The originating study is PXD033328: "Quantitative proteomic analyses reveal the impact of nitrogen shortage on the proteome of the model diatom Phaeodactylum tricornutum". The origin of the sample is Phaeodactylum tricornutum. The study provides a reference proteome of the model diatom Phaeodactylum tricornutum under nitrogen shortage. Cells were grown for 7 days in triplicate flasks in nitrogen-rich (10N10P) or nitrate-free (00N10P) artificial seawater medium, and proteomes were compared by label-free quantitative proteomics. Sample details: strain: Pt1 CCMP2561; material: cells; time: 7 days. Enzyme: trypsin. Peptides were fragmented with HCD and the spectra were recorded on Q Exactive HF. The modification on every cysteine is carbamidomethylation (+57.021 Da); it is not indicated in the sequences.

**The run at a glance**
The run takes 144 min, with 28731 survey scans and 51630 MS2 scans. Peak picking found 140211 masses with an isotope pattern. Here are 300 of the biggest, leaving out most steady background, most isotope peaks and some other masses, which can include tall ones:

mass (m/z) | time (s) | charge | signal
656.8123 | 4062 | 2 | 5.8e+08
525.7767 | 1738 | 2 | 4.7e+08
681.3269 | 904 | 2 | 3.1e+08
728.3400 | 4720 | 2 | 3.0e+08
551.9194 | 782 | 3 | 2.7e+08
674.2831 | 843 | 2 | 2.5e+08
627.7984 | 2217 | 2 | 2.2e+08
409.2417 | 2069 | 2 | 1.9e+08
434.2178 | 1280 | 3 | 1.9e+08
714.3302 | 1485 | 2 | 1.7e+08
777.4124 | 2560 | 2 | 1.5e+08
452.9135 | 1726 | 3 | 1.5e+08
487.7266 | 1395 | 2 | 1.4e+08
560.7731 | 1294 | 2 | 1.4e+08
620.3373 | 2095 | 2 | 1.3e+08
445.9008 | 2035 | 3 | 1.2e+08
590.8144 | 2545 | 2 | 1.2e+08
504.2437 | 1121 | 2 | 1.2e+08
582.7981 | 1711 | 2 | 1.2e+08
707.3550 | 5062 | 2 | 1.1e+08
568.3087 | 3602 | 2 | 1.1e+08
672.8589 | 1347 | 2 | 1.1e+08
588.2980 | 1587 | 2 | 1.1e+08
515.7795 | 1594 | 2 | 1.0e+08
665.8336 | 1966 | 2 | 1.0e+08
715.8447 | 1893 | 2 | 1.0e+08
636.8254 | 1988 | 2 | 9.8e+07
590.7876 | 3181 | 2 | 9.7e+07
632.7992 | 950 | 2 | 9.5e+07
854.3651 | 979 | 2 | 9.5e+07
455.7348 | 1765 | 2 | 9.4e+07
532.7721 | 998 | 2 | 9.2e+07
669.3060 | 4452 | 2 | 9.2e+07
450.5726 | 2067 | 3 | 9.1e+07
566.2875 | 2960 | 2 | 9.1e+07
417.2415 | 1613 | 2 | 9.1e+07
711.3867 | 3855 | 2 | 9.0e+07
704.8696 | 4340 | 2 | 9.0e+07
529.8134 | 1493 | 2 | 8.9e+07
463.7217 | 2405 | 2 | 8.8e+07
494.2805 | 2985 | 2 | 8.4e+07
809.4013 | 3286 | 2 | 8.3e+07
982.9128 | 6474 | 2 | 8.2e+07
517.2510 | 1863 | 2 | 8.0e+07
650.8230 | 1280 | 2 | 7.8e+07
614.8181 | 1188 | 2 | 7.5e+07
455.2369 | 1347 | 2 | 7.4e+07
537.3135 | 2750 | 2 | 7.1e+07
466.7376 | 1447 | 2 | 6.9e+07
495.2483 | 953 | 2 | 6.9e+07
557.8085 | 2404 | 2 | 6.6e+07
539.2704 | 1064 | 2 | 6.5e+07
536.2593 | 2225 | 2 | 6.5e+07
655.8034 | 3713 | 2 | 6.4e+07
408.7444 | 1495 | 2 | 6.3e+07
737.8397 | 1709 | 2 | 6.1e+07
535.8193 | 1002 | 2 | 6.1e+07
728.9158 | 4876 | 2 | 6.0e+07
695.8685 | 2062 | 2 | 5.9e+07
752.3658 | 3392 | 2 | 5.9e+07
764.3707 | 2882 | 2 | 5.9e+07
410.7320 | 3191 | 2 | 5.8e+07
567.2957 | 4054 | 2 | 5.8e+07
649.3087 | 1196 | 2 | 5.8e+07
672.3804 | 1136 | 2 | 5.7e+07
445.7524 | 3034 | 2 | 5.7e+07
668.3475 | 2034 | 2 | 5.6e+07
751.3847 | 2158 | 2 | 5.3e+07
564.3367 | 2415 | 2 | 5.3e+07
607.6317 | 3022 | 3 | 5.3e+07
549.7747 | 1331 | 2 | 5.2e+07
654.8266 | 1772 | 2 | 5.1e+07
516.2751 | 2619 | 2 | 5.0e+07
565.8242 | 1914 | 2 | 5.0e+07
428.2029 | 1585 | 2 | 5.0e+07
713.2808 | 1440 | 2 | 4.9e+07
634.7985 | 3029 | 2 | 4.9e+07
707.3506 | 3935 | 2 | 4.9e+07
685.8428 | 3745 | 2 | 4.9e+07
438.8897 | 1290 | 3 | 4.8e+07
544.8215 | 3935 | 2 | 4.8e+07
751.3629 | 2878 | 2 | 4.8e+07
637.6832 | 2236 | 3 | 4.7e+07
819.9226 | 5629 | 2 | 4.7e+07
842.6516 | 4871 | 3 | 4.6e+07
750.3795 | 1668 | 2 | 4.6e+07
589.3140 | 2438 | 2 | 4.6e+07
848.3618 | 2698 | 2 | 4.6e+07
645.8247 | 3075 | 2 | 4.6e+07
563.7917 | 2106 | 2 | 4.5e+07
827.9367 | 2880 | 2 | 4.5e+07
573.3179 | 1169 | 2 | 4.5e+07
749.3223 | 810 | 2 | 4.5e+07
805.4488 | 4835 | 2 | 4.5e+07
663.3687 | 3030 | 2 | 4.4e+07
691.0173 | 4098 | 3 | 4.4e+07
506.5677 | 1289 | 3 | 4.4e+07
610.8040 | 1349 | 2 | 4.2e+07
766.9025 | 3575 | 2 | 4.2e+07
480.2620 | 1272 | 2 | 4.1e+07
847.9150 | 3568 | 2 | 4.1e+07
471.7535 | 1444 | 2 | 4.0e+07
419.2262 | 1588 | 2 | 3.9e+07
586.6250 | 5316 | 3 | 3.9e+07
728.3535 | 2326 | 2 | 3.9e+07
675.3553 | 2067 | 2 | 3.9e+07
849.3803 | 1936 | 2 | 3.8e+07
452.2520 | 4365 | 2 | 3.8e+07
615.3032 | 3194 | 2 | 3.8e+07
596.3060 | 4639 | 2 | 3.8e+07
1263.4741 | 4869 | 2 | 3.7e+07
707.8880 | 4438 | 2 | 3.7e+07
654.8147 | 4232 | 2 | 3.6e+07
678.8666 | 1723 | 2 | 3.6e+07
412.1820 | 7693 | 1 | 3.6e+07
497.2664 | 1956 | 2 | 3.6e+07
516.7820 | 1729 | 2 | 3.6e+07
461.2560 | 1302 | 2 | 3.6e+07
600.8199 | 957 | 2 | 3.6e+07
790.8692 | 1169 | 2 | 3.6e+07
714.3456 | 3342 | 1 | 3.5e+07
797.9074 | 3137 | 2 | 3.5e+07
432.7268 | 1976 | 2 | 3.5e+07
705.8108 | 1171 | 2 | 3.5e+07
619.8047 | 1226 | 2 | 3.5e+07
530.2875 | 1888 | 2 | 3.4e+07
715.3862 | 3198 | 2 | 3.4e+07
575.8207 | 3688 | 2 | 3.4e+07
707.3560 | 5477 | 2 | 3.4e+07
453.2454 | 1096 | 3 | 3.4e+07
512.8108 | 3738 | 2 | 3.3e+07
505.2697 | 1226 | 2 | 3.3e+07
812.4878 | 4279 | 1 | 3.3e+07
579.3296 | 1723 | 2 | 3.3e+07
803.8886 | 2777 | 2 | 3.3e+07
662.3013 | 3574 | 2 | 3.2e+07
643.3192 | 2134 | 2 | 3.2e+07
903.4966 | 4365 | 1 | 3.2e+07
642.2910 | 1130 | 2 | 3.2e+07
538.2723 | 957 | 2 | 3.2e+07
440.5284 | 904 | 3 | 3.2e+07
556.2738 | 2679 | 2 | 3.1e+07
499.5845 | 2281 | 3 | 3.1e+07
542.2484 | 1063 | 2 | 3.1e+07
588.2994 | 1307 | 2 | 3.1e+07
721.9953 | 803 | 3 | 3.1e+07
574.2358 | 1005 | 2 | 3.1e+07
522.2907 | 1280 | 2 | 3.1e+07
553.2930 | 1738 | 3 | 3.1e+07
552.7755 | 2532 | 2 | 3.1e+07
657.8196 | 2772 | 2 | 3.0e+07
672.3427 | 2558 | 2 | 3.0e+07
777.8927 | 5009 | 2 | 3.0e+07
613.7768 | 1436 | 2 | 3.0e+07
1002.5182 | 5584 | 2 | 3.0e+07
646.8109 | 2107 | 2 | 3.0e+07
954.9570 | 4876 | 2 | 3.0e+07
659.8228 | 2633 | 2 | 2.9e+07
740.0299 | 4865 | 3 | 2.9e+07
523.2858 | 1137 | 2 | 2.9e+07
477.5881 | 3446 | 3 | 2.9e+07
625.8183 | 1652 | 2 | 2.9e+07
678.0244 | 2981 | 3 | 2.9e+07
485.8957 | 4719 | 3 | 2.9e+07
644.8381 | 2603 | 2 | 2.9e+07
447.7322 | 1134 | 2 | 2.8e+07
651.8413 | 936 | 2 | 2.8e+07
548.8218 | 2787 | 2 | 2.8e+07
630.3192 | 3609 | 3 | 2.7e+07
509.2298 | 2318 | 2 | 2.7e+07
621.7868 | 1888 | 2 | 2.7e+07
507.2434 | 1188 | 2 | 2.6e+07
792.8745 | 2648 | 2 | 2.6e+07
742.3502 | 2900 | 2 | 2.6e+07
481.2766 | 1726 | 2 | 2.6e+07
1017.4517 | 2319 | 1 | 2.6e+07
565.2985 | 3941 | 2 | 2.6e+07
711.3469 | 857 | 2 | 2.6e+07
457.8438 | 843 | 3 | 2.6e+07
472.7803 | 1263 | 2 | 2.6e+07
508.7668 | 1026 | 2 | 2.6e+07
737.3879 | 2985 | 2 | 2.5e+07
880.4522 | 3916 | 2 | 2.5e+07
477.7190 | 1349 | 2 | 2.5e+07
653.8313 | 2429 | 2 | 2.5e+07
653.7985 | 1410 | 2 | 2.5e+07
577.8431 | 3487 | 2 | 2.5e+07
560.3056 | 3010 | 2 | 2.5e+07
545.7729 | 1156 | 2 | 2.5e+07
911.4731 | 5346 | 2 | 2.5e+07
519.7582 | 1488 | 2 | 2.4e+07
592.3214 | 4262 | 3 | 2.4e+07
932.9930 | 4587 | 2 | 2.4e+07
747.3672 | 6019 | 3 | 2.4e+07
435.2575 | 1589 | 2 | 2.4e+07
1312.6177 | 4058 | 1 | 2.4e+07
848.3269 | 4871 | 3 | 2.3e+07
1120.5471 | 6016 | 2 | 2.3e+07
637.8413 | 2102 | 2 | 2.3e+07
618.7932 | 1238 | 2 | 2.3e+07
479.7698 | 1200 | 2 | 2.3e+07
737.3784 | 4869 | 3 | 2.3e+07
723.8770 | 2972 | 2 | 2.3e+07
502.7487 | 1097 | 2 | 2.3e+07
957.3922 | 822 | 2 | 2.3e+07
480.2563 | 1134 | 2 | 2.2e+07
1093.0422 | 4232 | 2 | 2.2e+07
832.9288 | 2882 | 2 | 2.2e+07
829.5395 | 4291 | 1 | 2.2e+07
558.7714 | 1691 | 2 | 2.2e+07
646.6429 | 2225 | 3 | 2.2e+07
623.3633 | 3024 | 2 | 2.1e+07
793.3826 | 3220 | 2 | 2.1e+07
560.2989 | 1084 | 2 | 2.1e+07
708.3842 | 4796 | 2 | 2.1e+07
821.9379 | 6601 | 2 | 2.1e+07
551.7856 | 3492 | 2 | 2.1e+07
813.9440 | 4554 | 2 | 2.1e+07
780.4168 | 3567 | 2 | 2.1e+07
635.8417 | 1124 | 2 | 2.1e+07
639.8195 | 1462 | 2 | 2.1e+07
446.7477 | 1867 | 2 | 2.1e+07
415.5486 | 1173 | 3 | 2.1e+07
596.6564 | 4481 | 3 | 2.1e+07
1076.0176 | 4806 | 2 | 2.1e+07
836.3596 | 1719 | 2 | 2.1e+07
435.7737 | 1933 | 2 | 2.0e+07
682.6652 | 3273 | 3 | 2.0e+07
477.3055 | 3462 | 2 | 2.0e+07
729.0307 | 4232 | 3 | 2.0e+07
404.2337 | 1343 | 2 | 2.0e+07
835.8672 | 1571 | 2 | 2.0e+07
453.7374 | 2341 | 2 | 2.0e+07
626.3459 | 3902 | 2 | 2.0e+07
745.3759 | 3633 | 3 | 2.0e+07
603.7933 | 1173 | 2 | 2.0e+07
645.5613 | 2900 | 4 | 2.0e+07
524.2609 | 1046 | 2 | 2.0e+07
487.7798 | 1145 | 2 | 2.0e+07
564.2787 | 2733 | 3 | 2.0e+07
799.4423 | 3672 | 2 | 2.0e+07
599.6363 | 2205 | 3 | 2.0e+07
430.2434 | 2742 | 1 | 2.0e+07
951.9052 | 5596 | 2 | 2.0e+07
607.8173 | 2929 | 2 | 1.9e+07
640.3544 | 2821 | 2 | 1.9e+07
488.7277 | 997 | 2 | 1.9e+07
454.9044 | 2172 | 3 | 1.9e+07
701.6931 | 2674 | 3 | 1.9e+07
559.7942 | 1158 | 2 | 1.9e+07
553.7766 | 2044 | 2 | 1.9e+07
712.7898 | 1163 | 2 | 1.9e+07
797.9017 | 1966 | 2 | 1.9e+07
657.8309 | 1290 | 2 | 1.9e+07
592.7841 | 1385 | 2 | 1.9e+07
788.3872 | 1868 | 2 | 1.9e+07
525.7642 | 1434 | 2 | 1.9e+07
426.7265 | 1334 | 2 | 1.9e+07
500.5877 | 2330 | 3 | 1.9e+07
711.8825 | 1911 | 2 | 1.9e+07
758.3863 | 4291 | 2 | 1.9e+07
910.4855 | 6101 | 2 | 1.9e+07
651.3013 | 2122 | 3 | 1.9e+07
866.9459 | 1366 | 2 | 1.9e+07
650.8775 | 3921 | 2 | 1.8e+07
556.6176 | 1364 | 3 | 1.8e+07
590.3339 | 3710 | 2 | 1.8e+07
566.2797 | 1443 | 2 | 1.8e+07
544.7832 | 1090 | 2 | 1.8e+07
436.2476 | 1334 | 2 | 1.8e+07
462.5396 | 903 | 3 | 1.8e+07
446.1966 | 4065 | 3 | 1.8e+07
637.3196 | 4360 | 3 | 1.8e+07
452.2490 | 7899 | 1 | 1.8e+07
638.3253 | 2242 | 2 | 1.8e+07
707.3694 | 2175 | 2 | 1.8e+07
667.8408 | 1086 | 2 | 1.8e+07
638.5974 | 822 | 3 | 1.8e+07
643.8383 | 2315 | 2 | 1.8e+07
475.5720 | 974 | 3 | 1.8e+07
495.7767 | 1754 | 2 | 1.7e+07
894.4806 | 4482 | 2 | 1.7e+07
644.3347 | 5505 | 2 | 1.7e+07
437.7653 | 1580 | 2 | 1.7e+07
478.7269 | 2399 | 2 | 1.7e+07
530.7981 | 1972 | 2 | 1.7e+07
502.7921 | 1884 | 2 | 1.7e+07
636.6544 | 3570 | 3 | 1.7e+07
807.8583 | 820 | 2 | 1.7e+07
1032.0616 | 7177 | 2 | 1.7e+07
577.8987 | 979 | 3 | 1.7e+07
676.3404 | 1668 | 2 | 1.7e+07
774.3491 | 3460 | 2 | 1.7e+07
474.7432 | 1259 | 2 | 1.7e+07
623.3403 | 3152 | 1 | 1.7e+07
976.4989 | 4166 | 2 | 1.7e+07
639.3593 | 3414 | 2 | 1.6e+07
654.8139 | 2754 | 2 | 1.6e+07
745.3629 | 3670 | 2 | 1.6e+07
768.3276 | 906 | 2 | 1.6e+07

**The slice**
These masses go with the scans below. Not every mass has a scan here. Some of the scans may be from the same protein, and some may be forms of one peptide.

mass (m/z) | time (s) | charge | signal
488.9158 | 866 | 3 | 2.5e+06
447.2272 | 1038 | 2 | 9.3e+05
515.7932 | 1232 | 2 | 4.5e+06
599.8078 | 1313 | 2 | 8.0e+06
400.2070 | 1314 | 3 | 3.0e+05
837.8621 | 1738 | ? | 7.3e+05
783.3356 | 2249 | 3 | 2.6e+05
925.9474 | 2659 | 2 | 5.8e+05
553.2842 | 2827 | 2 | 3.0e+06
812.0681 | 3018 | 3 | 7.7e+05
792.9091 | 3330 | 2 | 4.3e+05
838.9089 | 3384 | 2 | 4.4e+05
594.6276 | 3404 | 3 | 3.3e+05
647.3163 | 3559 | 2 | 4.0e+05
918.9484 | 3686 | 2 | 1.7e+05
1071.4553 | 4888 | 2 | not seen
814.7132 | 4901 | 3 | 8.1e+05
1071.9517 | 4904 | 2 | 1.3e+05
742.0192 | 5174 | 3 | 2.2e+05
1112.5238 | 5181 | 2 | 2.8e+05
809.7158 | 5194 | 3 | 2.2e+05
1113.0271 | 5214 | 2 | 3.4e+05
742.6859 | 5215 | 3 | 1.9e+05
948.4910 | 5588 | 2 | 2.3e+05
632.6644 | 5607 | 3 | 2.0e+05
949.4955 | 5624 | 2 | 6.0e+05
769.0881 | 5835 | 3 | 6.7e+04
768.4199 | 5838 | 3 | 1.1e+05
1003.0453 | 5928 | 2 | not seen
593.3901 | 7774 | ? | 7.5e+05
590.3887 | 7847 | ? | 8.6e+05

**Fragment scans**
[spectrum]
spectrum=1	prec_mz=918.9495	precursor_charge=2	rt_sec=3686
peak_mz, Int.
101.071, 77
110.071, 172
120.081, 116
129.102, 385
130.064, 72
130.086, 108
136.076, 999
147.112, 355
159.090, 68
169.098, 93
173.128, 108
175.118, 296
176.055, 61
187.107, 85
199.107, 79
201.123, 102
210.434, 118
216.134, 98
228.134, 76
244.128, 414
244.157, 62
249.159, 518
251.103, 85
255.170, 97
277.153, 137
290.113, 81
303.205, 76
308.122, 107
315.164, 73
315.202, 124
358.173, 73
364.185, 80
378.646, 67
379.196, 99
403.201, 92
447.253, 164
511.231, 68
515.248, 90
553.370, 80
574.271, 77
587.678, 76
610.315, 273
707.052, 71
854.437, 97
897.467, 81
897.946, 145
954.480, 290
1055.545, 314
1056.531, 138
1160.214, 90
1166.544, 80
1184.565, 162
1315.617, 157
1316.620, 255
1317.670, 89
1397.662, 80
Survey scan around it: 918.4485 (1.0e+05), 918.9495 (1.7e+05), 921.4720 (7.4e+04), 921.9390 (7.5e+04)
Peptide candidates:
  IYSGVMETGTSVYNSVK with an M+2 precursor (prob. 99%)
Fragment annotation: 147.112 [y1], 447.253 [y4], 610.315 [y5], 897.467 [y8], 954.480 [y9], 1055.545 [y10], 1184.565 [y11], 1315.617 [y12], 277.153 [b2], 364.185 [b3], 129.102 [y1-18], 130.086 [y1-17], 315.202 [y3-18], 1166.544 [y11-18], 1397.662 [y13-17], 403.201 [b4-18], 249.159 [a2], 169.098 [internal-SV-18], 187.107 [internal-SV], 244.128 [internal-SGV], 251.103 [internal-YS], 290.113 [internal-YSG-18], 308.122 [internal-YSG], 136.076 [imm(Y)], 1316.620 [y12+i]

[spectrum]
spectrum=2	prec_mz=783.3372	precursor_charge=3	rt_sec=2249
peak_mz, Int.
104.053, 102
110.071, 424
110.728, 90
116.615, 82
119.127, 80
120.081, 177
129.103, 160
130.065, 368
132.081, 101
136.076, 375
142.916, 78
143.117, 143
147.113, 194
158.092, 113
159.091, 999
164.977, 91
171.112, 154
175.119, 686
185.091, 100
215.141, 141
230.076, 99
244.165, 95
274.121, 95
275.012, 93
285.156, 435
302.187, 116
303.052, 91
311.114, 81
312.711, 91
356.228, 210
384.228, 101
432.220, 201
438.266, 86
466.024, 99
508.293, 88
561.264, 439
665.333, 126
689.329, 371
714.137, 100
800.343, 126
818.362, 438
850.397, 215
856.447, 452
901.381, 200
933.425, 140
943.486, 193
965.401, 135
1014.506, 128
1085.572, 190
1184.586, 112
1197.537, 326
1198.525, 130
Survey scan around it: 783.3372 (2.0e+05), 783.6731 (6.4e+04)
Peptide candidates:
  IGEVHEGGATMDWM[Oxidation]EQEQER (prob. 98%)
Fragment annotation: 175.119 [y1], 432.220 [y3], 561.264 [y4], 689.329 [y5], 818.362 [y6], 965.401 [y7], 171.112 [b2], 665.333 [b6], 850.397 [b9], 1197.537 [b12], 158.092 [y1-17], 800.343 [y6-18], 933.425 [b10-18], 143.117 [a2], 104.053 [imm(M)], 110.071 [imm(H)], 159.091 [imm(W)]

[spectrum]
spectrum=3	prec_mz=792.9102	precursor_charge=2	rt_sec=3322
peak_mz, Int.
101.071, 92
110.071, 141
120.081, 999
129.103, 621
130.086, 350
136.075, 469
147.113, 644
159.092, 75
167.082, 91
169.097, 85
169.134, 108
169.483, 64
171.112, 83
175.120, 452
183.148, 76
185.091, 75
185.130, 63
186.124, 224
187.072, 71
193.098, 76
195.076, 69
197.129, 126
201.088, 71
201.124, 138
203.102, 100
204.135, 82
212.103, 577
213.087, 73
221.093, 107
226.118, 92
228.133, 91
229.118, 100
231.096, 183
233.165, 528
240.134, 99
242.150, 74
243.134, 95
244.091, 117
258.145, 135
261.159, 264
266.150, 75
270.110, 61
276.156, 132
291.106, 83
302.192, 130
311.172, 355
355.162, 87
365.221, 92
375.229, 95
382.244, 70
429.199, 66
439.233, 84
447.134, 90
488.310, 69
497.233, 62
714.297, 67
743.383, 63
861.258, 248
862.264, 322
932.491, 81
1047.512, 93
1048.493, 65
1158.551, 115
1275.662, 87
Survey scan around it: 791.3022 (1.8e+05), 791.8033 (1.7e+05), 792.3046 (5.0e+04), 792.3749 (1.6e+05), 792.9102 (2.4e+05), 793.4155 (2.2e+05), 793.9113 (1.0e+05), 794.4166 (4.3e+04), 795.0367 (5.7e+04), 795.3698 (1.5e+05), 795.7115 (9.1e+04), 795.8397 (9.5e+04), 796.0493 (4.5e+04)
Peptide candidates:
  VPNVQDTDDLLVEK (prob. 99%)
Fragment annotation: 147.113 [y1], 276.156 [y2], 375.229 [y3], 488.310 [y4], 932.491 [y8], 1047.512 [y9], 743.383 [y13(2+)], 197.129 [b2], 311.172 [b3], 129.103 [y1-18], 130.086 [y1-17], 258.145 [y2-18], 1158.551 [y10-17], 169.134 [a2], 439.233 [internal-PNVQ], 447.134 [internal-DTDD], 101.071 [imm(Q)]

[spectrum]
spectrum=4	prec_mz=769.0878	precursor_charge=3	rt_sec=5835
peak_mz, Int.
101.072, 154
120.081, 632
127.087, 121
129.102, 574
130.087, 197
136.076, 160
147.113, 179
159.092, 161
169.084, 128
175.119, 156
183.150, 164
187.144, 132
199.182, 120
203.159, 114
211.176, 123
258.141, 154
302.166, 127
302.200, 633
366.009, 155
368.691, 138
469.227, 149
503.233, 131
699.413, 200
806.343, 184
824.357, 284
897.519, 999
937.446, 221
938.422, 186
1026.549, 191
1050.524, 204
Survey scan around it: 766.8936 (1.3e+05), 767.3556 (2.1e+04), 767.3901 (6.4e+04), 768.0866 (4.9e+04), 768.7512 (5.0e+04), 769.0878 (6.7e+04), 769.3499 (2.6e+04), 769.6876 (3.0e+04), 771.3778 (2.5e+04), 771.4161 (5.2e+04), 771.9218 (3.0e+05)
Peptide candidates:
  HDALDASNLLLLEPTPSGIVAR with an M+3 precursor (prob. 90%)
Fragment annotation: 175.119 [y1], 699.413 [y7], 897.519 [y9], 1026.549 [y10], 824.357 [b8], 937.446 [b9], 469.227 [b9(2+)], 1050.524 [b10], 806.343 [b8-18]

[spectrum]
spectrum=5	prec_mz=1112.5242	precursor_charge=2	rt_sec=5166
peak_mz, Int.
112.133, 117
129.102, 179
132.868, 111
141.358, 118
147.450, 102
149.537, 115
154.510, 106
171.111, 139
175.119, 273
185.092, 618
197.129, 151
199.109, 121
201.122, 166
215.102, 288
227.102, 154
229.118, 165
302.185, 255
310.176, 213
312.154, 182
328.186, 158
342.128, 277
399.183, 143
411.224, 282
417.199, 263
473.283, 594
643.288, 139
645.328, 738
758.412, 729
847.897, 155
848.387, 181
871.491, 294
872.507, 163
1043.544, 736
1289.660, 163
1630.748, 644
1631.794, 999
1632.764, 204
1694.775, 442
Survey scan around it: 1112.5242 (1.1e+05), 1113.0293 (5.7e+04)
Peptide candidates:
  VDITTPEDYM[Oxidation]GDILGDINAR (prob. 90%)
Fragment annotation: 175.119 [y1], 473.283 [y4], 645.328 [y6], 758.412 [y7], 871.491 [y8], 1043.544 [y10], 1694.775 [y15], 215.102 [b2], 328.186 [b3], 310.176 [b3-18], 411.224 [b4-18], 171.111 [internal-LG], 199.109 [internal-TP], 201.122 [internal-DI-28], 227.102 [internal-PE], 229.118 [internal-DI], 342.128 [internal-PED]

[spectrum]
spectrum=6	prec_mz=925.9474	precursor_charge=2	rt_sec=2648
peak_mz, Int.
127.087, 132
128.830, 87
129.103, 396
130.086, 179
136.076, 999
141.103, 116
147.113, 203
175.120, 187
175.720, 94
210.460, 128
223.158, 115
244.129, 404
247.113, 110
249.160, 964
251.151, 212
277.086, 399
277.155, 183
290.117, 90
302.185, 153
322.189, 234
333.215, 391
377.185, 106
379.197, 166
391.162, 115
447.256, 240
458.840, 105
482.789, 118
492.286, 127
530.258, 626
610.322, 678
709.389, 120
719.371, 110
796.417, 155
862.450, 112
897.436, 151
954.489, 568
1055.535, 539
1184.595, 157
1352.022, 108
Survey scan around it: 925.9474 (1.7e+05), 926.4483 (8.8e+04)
Peptide candidates:
  IYSGVM[Oxidation]ETGTSVYNSVK (prob. 99%)
Fragment annotation: 147.113 [y1], 333.215 [y3], 447.256 [y4], 610.322 [y5], 709.389 [y6], 796.417 [y7], 954.489 [y9], 1055.535 [y10], 277.155 [b2], 129.103 [y1-18], 130.086 [y1-17], 249.160 [a2], 244.129 [internal-SGV], 247.113 [internal-VM[Oxidation]], 277.086 [internal-M[Oxidation]E], 391.162 [internal-SGVM[Oxidation]], 136.076 [imm(Y)]

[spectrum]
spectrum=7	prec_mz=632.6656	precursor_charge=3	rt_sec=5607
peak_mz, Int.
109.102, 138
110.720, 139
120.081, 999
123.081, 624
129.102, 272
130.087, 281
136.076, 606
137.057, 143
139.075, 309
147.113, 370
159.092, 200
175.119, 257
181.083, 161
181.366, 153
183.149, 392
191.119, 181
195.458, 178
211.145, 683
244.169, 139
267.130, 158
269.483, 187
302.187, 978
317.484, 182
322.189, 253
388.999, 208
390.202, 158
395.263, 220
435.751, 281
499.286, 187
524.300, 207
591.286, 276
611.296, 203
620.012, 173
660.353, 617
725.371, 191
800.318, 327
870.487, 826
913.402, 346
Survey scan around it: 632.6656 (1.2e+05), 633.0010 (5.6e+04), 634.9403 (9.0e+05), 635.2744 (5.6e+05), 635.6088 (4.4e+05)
Peptide candidates:
  IPLAECNDIPLVDDALK (prob. 90%)
Fragment annotation: 147.113 [y1], 660.353 [y6], 870.487 [y8], 435.751 [y8(2+)], 211.145 [b2], 395.263 [b4], 524.300 [b5], 913.402 [b8], 129.102 [y1-18], 130.087 [y1-17], 183.149 [a2], 611.296 [internal-PLVDDA]

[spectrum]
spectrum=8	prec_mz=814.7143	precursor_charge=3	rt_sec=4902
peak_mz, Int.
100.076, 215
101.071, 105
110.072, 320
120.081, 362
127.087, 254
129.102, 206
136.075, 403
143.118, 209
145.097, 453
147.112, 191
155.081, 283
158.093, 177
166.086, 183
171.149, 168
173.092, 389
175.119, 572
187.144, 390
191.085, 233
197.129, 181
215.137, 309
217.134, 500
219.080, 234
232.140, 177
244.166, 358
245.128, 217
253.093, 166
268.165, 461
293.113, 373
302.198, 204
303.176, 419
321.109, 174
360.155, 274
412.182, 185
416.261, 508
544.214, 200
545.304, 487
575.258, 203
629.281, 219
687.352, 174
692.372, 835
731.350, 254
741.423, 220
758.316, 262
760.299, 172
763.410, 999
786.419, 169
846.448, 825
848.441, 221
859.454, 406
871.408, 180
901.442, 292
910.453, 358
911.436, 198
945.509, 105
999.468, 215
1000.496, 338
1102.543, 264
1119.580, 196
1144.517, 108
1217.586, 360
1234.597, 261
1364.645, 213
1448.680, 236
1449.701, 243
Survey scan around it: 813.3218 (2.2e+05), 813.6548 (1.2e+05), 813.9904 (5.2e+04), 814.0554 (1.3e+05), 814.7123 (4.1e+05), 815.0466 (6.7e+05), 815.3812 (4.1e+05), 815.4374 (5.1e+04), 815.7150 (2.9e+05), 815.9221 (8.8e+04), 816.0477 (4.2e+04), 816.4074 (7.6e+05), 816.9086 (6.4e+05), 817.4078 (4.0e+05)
Peptide candidates:
  ATLTDGAYHDVDSSVM[Oxidation]AFEIAGR (prob. 90%)
Fragment annotation: 175.119 [y1], 232.140 [y2], 303.176 [y3], 416.261 [y4], 545.304 [y5], 692.372 [y6], 763.410 [y7], 910.453 [y8], 173.092 [b2], 1144.517 [b11], 158.093 [y1-17], 846.448 [y8-64], 945.509 [y9-64], 1119.580 [y11-64], 155.081 [b2-18], 268.165 [b3-18], 145.097 [a2], 110.072 [imm(H)], 120.081 [imm(F)], 136.075 [imm(Y)]

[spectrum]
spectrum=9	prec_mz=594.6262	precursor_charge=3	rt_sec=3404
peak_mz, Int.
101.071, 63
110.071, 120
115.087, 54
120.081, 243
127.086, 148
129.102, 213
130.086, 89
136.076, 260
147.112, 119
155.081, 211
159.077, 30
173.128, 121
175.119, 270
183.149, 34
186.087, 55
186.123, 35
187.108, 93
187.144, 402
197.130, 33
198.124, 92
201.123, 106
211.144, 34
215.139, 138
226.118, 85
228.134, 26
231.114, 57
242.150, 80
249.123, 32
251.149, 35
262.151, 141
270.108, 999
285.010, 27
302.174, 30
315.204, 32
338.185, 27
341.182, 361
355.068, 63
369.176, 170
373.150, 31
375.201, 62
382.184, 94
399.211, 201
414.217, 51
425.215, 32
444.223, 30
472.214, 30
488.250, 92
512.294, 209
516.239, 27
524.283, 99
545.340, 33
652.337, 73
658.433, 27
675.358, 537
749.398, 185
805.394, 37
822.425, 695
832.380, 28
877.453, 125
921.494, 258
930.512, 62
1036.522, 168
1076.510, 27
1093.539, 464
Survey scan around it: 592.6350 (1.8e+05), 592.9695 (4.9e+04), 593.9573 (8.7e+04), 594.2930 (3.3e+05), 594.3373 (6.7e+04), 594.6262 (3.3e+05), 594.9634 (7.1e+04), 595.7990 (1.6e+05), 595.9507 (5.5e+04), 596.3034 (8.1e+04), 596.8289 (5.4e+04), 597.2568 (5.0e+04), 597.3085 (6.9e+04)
Peptide candidates:
  EFNVEANVGAPQVSYR with an M+2 precursor (prob. 75%)
  EFNVEAN[Deamidated]VGAPQVSYR with an M+1 precursor (prob. 10%)
Fragment annotation for the first candidate: 175.119 [y1], 338.185 [y2], 425.215 [y3], 524.283 [y4], 652.337 [y5], 749.398 [y6], 375.201 [y6(2+)], 877.453 [y8], 373.150 [b3-18], 472.214 [b4-18], 249.123 [a2], 101.071 [imm(Q)], 120.081 [imm(F)], 136.076 [imm(Y)]

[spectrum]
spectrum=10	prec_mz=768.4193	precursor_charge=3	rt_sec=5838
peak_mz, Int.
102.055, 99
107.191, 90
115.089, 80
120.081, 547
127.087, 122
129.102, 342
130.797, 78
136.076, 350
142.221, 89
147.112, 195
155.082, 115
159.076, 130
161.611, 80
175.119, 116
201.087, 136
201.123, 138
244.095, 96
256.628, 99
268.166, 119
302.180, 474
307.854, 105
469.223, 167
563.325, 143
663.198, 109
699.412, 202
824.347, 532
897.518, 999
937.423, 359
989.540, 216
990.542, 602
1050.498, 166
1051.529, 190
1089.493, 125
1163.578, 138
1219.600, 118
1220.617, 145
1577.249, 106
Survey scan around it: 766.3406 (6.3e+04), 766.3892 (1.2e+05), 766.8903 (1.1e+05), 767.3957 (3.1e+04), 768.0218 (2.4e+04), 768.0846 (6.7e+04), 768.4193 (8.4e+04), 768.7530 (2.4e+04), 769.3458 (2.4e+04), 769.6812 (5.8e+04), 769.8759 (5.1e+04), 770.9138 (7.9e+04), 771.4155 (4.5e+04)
Peptide candidates:
  HDALDASNLLLLEPTPSGIVAR with an M+1 precursor (prob. 60%)
  anything else (prob. 40%)
Fragment annotation: 175.119 [y1], 699.412 [y7], 897.518 [y9], 824.347 [b8], 937.423 [b9], 469.223 [b9(2+)], 102.055 [imm(E)]

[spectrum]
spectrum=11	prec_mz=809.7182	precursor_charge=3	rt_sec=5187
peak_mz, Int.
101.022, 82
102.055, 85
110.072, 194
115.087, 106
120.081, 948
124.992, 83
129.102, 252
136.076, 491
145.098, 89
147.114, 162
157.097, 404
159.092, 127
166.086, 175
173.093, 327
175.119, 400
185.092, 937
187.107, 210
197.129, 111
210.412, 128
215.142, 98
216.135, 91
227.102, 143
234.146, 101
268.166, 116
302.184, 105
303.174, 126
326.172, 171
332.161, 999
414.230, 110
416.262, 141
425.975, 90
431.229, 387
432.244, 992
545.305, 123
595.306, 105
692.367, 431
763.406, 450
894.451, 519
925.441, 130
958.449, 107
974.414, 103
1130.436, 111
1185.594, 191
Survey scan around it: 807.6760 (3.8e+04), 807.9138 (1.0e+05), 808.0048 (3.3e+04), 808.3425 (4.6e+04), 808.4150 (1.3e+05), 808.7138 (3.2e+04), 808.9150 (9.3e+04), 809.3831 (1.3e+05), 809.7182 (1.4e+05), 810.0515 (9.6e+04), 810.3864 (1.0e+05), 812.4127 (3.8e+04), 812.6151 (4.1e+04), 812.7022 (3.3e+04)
Peptide candidates:
  ATLTDGAYHDVDSSVMAFEIAGR with an M+1 precursor (prob. 90%)
Fragment annotation: 175.119 [y1], 303.174 [y3], 416.262 [y4], 545.305 [y5], 692.367 [y6], 763.406 [y7], 894.451 [y8], 173.093 [b2], 925.441 [y17-18(2+)], 268.166 [b3-18], 145.098 [a2], 102.055 [imm(E)], 110.072 [imm(H)], 120.081 [imm(F)], 136.076 [imm(Y)]

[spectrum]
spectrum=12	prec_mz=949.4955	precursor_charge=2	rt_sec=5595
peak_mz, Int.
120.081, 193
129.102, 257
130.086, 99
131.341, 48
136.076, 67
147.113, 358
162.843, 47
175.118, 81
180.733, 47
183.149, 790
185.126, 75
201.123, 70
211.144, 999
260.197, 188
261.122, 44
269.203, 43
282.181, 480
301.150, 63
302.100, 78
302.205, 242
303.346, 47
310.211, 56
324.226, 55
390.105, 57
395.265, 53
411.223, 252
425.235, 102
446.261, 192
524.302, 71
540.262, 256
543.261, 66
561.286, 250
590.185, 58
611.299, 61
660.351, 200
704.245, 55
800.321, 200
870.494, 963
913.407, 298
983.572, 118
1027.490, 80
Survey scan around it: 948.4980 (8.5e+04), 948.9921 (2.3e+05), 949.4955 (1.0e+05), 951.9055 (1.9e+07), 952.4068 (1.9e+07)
Peptide candidates:
  IPLAECNDIPLVDDALK with an M+2 precursor (prob. 99%)
Fragment annotation: 147.113 [y1], 260.197 [y2], 446.261 [y4], 561.286 [y5], 660.351 [y6], 870.494 [y8], 983.572 [y9], 211.144 [b2], 324.226 [b3], 395.265 [b4], 524.302 [b5], 913.407 [b8], 129.102 [y1-18], 130.086 [y1-17], 183.149 [a2], 185.126 [internal-LA], 282.181 [internal-PLA], 302.100 [internal-DDA], 310.211 [internal-PLV], 390.105 [internal-CND], 411.223 [internal-PLAE], 425.235 [internal-PLVD], 540.262 [internal-PLVDD], 611.299 [internal-PLVDDA]

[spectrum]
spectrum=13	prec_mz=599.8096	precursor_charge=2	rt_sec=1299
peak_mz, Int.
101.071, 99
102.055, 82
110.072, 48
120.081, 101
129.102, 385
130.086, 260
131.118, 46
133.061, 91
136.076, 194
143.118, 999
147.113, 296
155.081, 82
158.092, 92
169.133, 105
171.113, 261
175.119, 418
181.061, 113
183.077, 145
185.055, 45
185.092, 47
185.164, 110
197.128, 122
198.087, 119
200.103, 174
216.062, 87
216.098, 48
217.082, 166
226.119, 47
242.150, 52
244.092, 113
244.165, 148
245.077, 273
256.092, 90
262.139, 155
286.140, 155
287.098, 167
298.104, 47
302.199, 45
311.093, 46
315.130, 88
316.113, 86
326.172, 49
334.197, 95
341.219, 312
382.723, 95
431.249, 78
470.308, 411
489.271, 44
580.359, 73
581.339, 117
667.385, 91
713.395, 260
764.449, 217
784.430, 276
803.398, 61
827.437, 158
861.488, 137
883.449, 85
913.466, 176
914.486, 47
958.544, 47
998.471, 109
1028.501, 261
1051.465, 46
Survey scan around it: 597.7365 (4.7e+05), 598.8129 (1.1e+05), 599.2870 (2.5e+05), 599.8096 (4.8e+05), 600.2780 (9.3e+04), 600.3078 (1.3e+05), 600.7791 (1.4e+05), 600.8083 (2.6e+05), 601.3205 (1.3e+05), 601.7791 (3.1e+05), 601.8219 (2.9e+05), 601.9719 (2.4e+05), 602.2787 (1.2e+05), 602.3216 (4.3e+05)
Peptide candidates:
  GIDEADQPVVR (prob. 99%)
Fragment annotation: 175.119 [y1], 470.308 [y4], 713.395 [y6], 784.430 [y7], 913.466 [y8], 1028.501 [y9], 171.113 [b2], 286.140 [b3], 158.092 [y1-17], 581.339 [y5-17], 143.118 [a2], 298.104 [internal-DEA-18], 315.130 [internal-ADQ], 316.113 [internal-DEA], 101.071 [imm(Q)], 102.055 [imm(E)]

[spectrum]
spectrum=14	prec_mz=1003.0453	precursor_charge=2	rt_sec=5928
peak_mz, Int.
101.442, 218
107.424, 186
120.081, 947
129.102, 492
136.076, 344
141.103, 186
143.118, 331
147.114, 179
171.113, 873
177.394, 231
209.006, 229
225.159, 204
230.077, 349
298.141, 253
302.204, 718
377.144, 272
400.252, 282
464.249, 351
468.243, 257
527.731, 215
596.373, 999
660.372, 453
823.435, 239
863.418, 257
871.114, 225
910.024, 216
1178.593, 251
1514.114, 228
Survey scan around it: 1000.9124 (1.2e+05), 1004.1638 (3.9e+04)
Peptide candidates:
  GIESVLGQGVIAGYPVLGM[Oxidation]K with an M+1 precursor (prob. 75%)
  anything else (prob. 25%)
Fragment annotation: 147.114 [y1], 464.249 [y4], 660.372 [y6], 823.435 [y7], 171.113 [b2], 129.102 [y1-18], 400.252 [y4-64], 596.373 [y6-64], 863.418 [y8-17], 468.243 [b5-18], 143.118 [a2], 136.076 [imm(Y)]

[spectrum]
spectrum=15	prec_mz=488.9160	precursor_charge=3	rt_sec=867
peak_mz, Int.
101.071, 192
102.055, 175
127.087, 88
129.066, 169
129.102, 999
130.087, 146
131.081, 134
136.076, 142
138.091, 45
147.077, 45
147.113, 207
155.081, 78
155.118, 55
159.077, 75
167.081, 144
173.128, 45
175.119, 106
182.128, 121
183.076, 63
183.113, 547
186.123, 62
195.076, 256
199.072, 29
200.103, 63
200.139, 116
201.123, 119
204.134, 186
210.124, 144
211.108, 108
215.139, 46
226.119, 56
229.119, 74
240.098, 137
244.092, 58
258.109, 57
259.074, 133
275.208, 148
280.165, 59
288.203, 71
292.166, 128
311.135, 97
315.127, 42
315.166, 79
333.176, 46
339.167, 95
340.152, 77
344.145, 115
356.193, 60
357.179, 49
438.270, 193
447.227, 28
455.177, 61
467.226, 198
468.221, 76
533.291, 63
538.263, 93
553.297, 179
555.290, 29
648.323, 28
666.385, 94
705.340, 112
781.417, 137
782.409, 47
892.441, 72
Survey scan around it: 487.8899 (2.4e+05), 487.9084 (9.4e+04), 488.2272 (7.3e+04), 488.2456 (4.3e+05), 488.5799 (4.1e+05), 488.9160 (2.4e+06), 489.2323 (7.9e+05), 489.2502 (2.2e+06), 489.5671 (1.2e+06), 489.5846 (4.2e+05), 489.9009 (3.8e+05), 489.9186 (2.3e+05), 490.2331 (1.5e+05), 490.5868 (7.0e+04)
Peptide candidates:
  QVEQAQDIDYKK (prob. 99%)
Fragment annotation: 147.113 [y1], 275.208 [y2], 438.270 [y3], 553.297 [y4], 666.385 [y5], 781.417 [y6], 357.179 [b3], 129.102 [y1-18], 130.087 [y1-17], 892.441 [y7-17], 210.124 [b2-18], 211.108 [b2-17], 339.167 [b3-18], 340.152 [b3-17], 467.226 [b4-18], 538.263 [b5-18], 101.071 [a1], 200.139 [a2], 344.145 [internal-DID], 102.055 [imm(E)], 136.076 [imm(Y)]

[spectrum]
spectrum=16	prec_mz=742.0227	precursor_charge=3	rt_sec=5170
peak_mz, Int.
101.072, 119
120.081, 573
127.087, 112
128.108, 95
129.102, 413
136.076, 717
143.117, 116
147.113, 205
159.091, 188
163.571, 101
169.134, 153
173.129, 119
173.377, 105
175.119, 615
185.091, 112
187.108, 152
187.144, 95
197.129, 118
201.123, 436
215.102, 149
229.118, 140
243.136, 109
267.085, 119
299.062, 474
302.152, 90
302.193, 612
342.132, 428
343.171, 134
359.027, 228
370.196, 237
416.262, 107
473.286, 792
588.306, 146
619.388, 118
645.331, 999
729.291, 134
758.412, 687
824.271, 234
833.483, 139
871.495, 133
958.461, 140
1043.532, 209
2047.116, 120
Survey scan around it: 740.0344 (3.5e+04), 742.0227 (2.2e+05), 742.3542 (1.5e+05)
Same neutral mass as scan 5, in a different charge state and at about the same time. The peaks in common include scan 5's b2, y1, y4, y6, y7, y8 and y10.
Peptide candidates:
  VDITTPEDYM[Oxidation]GDILGDINAR (prob. 90%)
Fragment annotation: 175.119 [y1], 473.286 [y4], 588.306 [y5], 645.331 [y6], 758.412 [y7], 871.495 [y8], 1043.532 [y10], 215.102 [b2], 343.171 [y3-17], 187.108 [a2], 201.123 [internal-DI-28], 229.118 [internal-DI], 136.076 [imm(Y)]

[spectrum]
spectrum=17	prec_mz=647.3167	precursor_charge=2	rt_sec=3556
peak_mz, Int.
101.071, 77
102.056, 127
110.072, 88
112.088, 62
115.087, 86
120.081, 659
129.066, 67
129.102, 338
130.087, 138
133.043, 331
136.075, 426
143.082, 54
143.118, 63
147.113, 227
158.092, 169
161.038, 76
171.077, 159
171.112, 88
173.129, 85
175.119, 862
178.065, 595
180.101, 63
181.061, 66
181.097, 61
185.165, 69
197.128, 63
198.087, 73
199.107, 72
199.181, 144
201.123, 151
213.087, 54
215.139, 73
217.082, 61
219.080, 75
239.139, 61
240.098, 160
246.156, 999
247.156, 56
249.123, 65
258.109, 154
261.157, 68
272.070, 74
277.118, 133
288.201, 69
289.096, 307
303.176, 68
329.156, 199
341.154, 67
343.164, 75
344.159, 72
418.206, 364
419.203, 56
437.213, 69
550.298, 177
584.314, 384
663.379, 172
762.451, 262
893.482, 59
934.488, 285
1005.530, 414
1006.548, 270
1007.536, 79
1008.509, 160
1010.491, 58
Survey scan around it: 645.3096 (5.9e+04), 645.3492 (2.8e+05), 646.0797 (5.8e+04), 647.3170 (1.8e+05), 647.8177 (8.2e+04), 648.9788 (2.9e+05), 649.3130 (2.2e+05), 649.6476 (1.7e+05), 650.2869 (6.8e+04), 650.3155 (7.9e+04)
Peptide candidates:
  CQAGDVILFDR (prob. 99%)
Fragment annotation: 175.119 [y1], 437.213 [y3], 550.298 [y4], 663.379 [y5], 762.451 [y6], 934.488 [y8], 1005.530 [y9], 289.096 [b2], 158.092 [y1-17], 419.203 [y3-18], 272.070 [b2-17], 133.043 [a1], 101.071 [imm(Q)], 112.088 [imm(R-17)], 120.081 [imm(F)]

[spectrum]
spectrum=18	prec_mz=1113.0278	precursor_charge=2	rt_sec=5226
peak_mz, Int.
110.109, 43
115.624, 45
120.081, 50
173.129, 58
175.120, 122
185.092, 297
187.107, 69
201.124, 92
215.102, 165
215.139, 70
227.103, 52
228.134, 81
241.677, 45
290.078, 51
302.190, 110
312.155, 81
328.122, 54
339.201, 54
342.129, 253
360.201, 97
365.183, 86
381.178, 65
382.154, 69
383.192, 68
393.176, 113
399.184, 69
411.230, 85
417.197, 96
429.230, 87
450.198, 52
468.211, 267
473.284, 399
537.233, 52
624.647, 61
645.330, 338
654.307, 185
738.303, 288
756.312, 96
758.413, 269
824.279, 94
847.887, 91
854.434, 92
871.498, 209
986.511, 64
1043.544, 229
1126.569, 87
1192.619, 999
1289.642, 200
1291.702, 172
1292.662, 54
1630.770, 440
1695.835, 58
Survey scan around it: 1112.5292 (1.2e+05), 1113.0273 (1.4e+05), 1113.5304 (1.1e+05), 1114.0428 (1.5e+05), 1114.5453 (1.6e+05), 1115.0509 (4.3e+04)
Peptide candidates:
  VDITTPEDYM[Oxidation]GDILGDINAR with an M+1 precursor (prob. 99%)
Fragment annotation: 175.120 [y1], 360.201 [y3], 473.284 [y4], 645.330 [y6], 758.413 [y7], 871.498 [y8], 1043.544 [y10], 847.887 [y15(2+)], 215.102 [b2], 429.230 [b4], 1289.642 [y12-64], 1630.770 [y15-64], 187.107 [a2], 342.129 [internal-PED]

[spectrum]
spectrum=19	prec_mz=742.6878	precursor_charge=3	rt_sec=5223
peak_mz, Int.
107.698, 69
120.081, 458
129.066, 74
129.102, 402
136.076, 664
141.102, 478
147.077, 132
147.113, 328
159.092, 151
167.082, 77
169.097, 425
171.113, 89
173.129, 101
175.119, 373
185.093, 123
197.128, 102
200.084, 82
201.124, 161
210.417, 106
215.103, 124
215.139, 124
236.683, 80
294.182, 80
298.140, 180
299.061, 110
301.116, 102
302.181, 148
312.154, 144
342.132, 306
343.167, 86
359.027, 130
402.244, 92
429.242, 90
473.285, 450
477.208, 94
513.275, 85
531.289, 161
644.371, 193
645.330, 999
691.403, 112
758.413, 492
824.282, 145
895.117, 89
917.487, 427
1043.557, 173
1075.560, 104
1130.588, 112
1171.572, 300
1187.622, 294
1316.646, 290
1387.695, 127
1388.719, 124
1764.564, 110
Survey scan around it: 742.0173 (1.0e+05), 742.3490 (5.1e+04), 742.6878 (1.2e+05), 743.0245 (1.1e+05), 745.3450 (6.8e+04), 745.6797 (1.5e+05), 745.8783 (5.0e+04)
Peptide candidates:
  VDITTPEDYM[Oxidation]GDILGDINAR with an M+2 precursor (prob. 90%)
Fragment annotation: 175.119 [y1], 473.285 [y4], 645.330 [y6], 758.413 [y7], 1043.557 [y10], 215.103 [b2], 429.242 [b4], 343.167 [y3-17], 513.275 [y10-18(2+)], 342.132 [internal-PED], 136.076 [imm(Y)]

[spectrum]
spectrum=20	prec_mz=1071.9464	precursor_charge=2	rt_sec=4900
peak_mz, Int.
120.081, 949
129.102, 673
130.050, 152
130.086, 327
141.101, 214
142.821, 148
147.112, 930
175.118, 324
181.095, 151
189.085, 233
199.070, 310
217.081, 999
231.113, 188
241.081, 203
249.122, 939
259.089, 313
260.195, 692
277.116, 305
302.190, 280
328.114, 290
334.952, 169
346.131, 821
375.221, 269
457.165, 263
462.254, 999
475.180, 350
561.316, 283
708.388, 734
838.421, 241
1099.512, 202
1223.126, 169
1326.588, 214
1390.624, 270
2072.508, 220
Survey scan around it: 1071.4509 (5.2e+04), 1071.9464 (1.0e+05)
Peptide candidates:
  EFSEEEGSM[Oxidation]DFEFVSDIK with an M+2 precursor (prob. 99%)
Fragment annotation: 147.112 [y1], 260.195 [y2], 375.221 [y3], 462.254 [y4], 561.316 [y5], 708.388 [y6], 1099.512 [y9], 1390.624 [y12], 277.116 [b2], 129.102 [y1-18], 130.086 [y1-17], 346.131 [b3-18], 475.180 [b4-18], 249.122 [a2], 189.085 [internal-SE-28], 199.070 [internal-SE-18], 217.081 [internal-SE], 241.081 [internal-EE-18], 259.089 [internal-EE], 120.081 [imm(F)]

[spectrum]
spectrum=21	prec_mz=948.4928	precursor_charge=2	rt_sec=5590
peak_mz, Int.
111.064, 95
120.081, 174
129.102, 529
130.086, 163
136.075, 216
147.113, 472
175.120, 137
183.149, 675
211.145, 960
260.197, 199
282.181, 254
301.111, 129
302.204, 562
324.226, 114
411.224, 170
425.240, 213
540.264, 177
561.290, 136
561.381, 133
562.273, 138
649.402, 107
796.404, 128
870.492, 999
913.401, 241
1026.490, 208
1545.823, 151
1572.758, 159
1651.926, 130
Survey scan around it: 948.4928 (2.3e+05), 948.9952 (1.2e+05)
The same neutral mass as scan 7, at another charge and at about the same time. The peaks in common include scan 7's b2, b8, y1 and y8.
Peptide candidates:
  IPLAECNDIPLVDDALK (prob. 90%)
Fragment annotation: 147.113 [y1], 260.197 [y2], 561.290 [y5], 870.492 [y8], 1572.758 [y14], 211.145 [b2], 324.226 [b3], 913.401 [b8], 1026.490 [b9], 129.102 [y1-18], 130.086 [y1-17], 183.149 [a2], 282.181 [internal-PLA], 411.224 [internal-PLAE], 425.240 [internal-PLVD], 540.264 [internal-PLVDD]

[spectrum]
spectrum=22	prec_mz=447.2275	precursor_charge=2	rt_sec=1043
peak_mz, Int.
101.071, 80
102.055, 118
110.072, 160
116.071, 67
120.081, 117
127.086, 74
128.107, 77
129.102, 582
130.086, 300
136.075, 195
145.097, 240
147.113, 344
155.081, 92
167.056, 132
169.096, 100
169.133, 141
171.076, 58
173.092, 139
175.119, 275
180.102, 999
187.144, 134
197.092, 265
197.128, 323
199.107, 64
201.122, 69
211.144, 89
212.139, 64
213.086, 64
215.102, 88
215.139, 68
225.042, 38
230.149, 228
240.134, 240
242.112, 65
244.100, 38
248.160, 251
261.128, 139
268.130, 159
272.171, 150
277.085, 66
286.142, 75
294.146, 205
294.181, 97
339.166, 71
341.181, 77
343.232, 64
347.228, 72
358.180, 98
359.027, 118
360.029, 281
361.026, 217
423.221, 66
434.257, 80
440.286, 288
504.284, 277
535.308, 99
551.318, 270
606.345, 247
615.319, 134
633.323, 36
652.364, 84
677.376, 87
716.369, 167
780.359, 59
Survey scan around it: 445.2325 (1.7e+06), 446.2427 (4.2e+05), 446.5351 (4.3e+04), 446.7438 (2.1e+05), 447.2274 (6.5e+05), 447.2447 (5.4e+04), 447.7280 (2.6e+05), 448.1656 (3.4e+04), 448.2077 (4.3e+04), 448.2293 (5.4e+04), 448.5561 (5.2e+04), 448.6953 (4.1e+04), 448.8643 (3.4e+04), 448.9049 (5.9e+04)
Peptide candidates:
  LM[Oxidation]EPLM[Oxidation]K (prob. 90%)
Fragment annotation: 147.113 [y1], 294.146 [y2], 504.284 [y4], 633.323 [y5], 780.359 [y6], 261.128 [b2], 129.102 [y1-18], 130.086 [y1-17], 230.149 [y2-64], 343.232 [y3-64], 440.286 [y4-64], 615.319 [y5-18], 197.128 [b2-64], 423.221 [b4-64], 102.055 [imm(E)]

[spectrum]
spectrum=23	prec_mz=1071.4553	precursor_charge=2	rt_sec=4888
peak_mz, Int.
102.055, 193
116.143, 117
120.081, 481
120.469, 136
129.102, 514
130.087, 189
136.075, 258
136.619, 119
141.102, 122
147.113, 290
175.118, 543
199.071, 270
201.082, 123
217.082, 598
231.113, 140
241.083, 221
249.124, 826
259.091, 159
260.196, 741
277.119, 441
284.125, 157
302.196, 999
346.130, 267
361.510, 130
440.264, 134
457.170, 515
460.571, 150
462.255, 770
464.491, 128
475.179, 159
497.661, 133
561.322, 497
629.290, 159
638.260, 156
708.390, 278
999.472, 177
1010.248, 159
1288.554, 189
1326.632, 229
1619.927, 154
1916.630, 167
Peptide candidates:
  EFSEEEGSM[Oxidation]DFEFVSDIK with an M+1 precursor (prob. 90%)
Fragment annotation: 147.113 [y1], 260.196 [y2], 462.255 [y4], 561.322 [y5], 708.390 [y6], 277.119 [b2], 129.102 [y1-18], 130.087 [y1-17], 475.179 [b4-18], 102.055 [a1], 249.124 [a2], 120.081 [imm(F)]

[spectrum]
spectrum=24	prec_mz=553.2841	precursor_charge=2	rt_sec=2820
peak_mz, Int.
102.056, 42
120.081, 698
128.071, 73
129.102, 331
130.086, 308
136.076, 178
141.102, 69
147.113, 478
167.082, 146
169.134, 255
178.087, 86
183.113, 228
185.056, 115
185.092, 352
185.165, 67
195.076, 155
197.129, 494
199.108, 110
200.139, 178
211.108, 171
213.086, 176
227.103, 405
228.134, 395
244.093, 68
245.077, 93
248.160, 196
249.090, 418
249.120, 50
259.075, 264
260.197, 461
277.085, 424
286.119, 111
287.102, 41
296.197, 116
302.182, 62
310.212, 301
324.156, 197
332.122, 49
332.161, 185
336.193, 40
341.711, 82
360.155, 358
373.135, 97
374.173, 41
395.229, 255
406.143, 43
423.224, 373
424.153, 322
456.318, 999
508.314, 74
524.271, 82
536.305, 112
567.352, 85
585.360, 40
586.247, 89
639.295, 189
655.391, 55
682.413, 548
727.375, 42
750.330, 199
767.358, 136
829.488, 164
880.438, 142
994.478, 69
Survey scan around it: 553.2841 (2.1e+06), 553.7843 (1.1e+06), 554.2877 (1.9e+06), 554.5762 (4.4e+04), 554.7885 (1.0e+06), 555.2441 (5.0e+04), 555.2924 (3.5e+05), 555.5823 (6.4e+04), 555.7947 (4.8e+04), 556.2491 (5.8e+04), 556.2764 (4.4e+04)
Peptide candidates:
  M[Oxidation]EFPEPVIK (prob. 99%)
Fragment annotation: 147.113 [y1], 260.197 [y2], 456.318 [y4], 585.360 [y5], 682.413 [y6], 341.711 [y6(2+)], 829.488 [y7], 277.085 [b2], 424.153 [b3], 129.102 [y1-18], 130.086 [y1-17], 567.352 [y5-18], 213.086 [b2-64], 259.075 [b2-18], 360.155 [b3-64], 406.143 [b3-18], 586.247 [b5-64], 249.090 [a2], 169.134 [internal-PV-28], 197.129 [internal-PV], 199.108 [internal-PE-28], 227.103 [internal-PE], 310.212 [internal-PVI], 324.156 [internal-PEP], 374.173 [internal-EFP], 423.224 [internal-PEPV], 536.305 [internal-PEPVI], 102.056 [imm(E)], 120.081 [imm(F)]

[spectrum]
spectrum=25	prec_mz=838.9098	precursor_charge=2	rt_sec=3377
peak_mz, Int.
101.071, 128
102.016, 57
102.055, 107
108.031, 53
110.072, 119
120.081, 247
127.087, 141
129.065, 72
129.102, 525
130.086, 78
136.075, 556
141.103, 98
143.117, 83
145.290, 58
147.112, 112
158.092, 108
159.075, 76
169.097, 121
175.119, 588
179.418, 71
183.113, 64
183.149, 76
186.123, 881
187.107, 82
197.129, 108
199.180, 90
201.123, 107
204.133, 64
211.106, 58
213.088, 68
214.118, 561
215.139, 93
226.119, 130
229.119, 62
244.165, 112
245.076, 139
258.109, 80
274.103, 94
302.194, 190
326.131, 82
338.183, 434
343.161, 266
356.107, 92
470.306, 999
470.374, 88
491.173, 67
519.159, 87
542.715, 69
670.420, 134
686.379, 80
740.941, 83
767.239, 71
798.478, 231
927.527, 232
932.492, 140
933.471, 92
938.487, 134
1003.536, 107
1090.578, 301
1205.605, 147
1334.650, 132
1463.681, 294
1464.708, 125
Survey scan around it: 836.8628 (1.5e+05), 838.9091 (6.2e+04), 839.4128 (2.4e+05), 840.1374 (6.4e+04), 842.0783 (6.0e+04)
Peptide candidates:
  NVEEDYEQSIPVVR (prob. 99%)
Fragment annotation: 175.119 [y1], 470.306 [y4], 670.420 [y6], 798.478 [y7], 927.527 [y8], 1090.578 [y9], 1205.605 [y10], 1334.650 [y11], 1463.681 [y12], 214.118 [b2], 343.161 [b3], 158.092 [y1-17], 326.131 [b3-17], 186.123 [a2], 183.113 [internal-SI-18], 197.129 [internal-PV], 201.123 [internal-SI], 211.106 [internal-VE-18], 229.119 [internal-VE], 245.076 [internal-ED], 258.109 [internal-EQ], 101.071 [imm(Q)], 102.055 [imm(E)], 136.075 [imm(Y)]

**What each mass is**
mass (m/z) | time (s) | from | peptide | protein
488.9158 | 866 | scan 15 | QVEQAQDIDYKK | Elongation factor G, mitochondrial (B7FVU7)
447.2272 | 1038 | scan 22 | LM[Oxidation]EPLM[Oxidation]K | Elongation factor G, mitochondrial (B7FVU7)
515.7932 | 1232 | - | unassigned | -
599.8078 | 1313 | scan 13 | GIDEADQPVVR | Elongation factor G, mitochondrial (B7FVU7)
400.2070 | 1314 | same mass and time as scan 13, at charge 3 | GIDEADQPVVR | Elongation factor G, mitochondrial (B7FVU7)
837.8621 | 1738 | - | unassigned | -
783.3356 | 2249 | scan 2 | IGEVHEGGATMDWM[Oxidation]EQEQER | Elongation factor G, mitochondrial (B7FVU7)
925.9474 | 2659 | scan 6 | IYSGVM[Oxidation]ETGTSVYNSVK | Elongation factor G, mitochondrial (B7FVU7)
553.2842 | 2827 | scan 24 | M[Oxidation]EFPEPVIK | Elongation factor G, mitochondrial (B7FVU7)
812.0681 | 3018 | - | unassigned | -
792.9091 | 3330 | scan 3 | VPNVQDTDDLLVEK | Uncharacterized protein (B7G613)
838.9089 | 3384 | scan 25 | NVEEDYEQSIPVVR | Uncharacterized protein (B7G613)
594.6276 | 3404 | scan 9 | EFNVEANVGAPQVSYR with an M+2 precursor (uncertain) | Elongation factor G, mitochondrial (B7FVU7)
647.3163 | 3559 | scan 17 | CQAGDVILFDR | Uncharacterized protein (B7G613)
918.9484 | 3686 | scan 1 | IYSGVMETGTSVYNSVK with an M+2 precursor | Elongation factor G, mitochondrial (B7FVU7)
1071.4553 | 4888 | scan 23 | EFSEEEGSM[Oxidation]DFEFVSDIK with an M+1 precursor | Elongation factor G, mitochondrial (B7FVU7)
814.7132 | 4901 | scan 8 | ATLTDGAYHDVDSSVM[Oxidation]AFEIAGR | Elongation factor G, mitochondrial (B7FVU7)
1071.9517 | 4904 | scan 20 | EFSEEEGSM[Oxidation]DFEFVSDIK with an M+2 precursor | Elongation factor G, mitochondrial (B7FVU7)
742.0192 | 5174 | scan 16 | VDITTPEDYM[Oxidation]GDILGDINAR | Elongation factor G, mitochondrial (B7FVU7)
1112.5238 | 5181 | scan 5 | VDITTPEDYM[Oxidation]GDILGDINAR | Elongation factor G, mitochondrial (B7FVU7)
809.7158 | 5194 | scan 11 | ATLTDGAYHDVDSSVMAFEIAGR with an M+1 precursor | Elongation factor G, mitochondrial (B7FVU7)
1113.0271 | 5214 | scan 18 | VDITTPEDYM[Oxidation]GDILGDINAR with an M+1 precursor | Elongation factor G, mitochondrial (B7FVU7)
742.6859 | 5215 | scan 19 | VDITTPEDYM[Oxidation]GDILGDINAR with an M+2 precursor | Elongation factor G, mitochondrial (B7FVU7)
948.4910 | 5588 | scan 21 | IPLAECNDIPLVDDALK | Elongation factor G, mitochondrial (B7FVU7)
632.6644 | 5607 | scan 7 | IPLAECNDIPLVDDALK | Elongation factor G, mitochondrial (B7FVU7)
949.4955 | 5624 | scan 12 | IPLAECNDIPLVDDALK with an M+2 precursor | Elongation factor G, mitochondrial (B7FVU7)
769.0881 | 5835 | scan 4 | HDALDASNLLLLEPTPSGIVAR with an M+3 precursor | Uncharacterized protein (B7G613)
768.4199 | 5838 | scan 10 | HDALDASNLLLLEPTPSGIVAR with an M+1 precursor (uncertain) | Uncharacterized protein (B7G613), if the peptide is right
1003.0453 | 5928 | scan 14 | GIESVLGQGVIAGYPVLGM[Oxidation]K with an M+1 precursor (uncertain) | Elongation factor G, mitochondrial (B7FVU7), if the peptide is right
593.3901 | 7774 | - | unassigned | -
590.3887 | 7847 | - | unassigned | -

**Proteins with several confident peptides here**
- Scans 1, 2, 5, 6, 7, 8, 9, 11, 12, 13, 15, 16, 18, 19, 20, 21, 22, 23 and 24: 11 peptides of Elongation factor G, mitochondrial (PHATRDRAFT_11189, B7FVU7). These scans cover residues 5-16, 60-79, 218-234, 319-329, 358-374, 429-437, 496-511, 545-562, 597-619 and 633-659 of its 729 residues. Scan 14 may belong here too.
- Scans 3, 4, 17 and 25: 4 peptides of Uncharacterized protein (PHATRDRAFT_38494, B7G613). These scans cover residues 57-81, 134-155 and 182-195 of its 312 residues. Scan 10 may belong here too.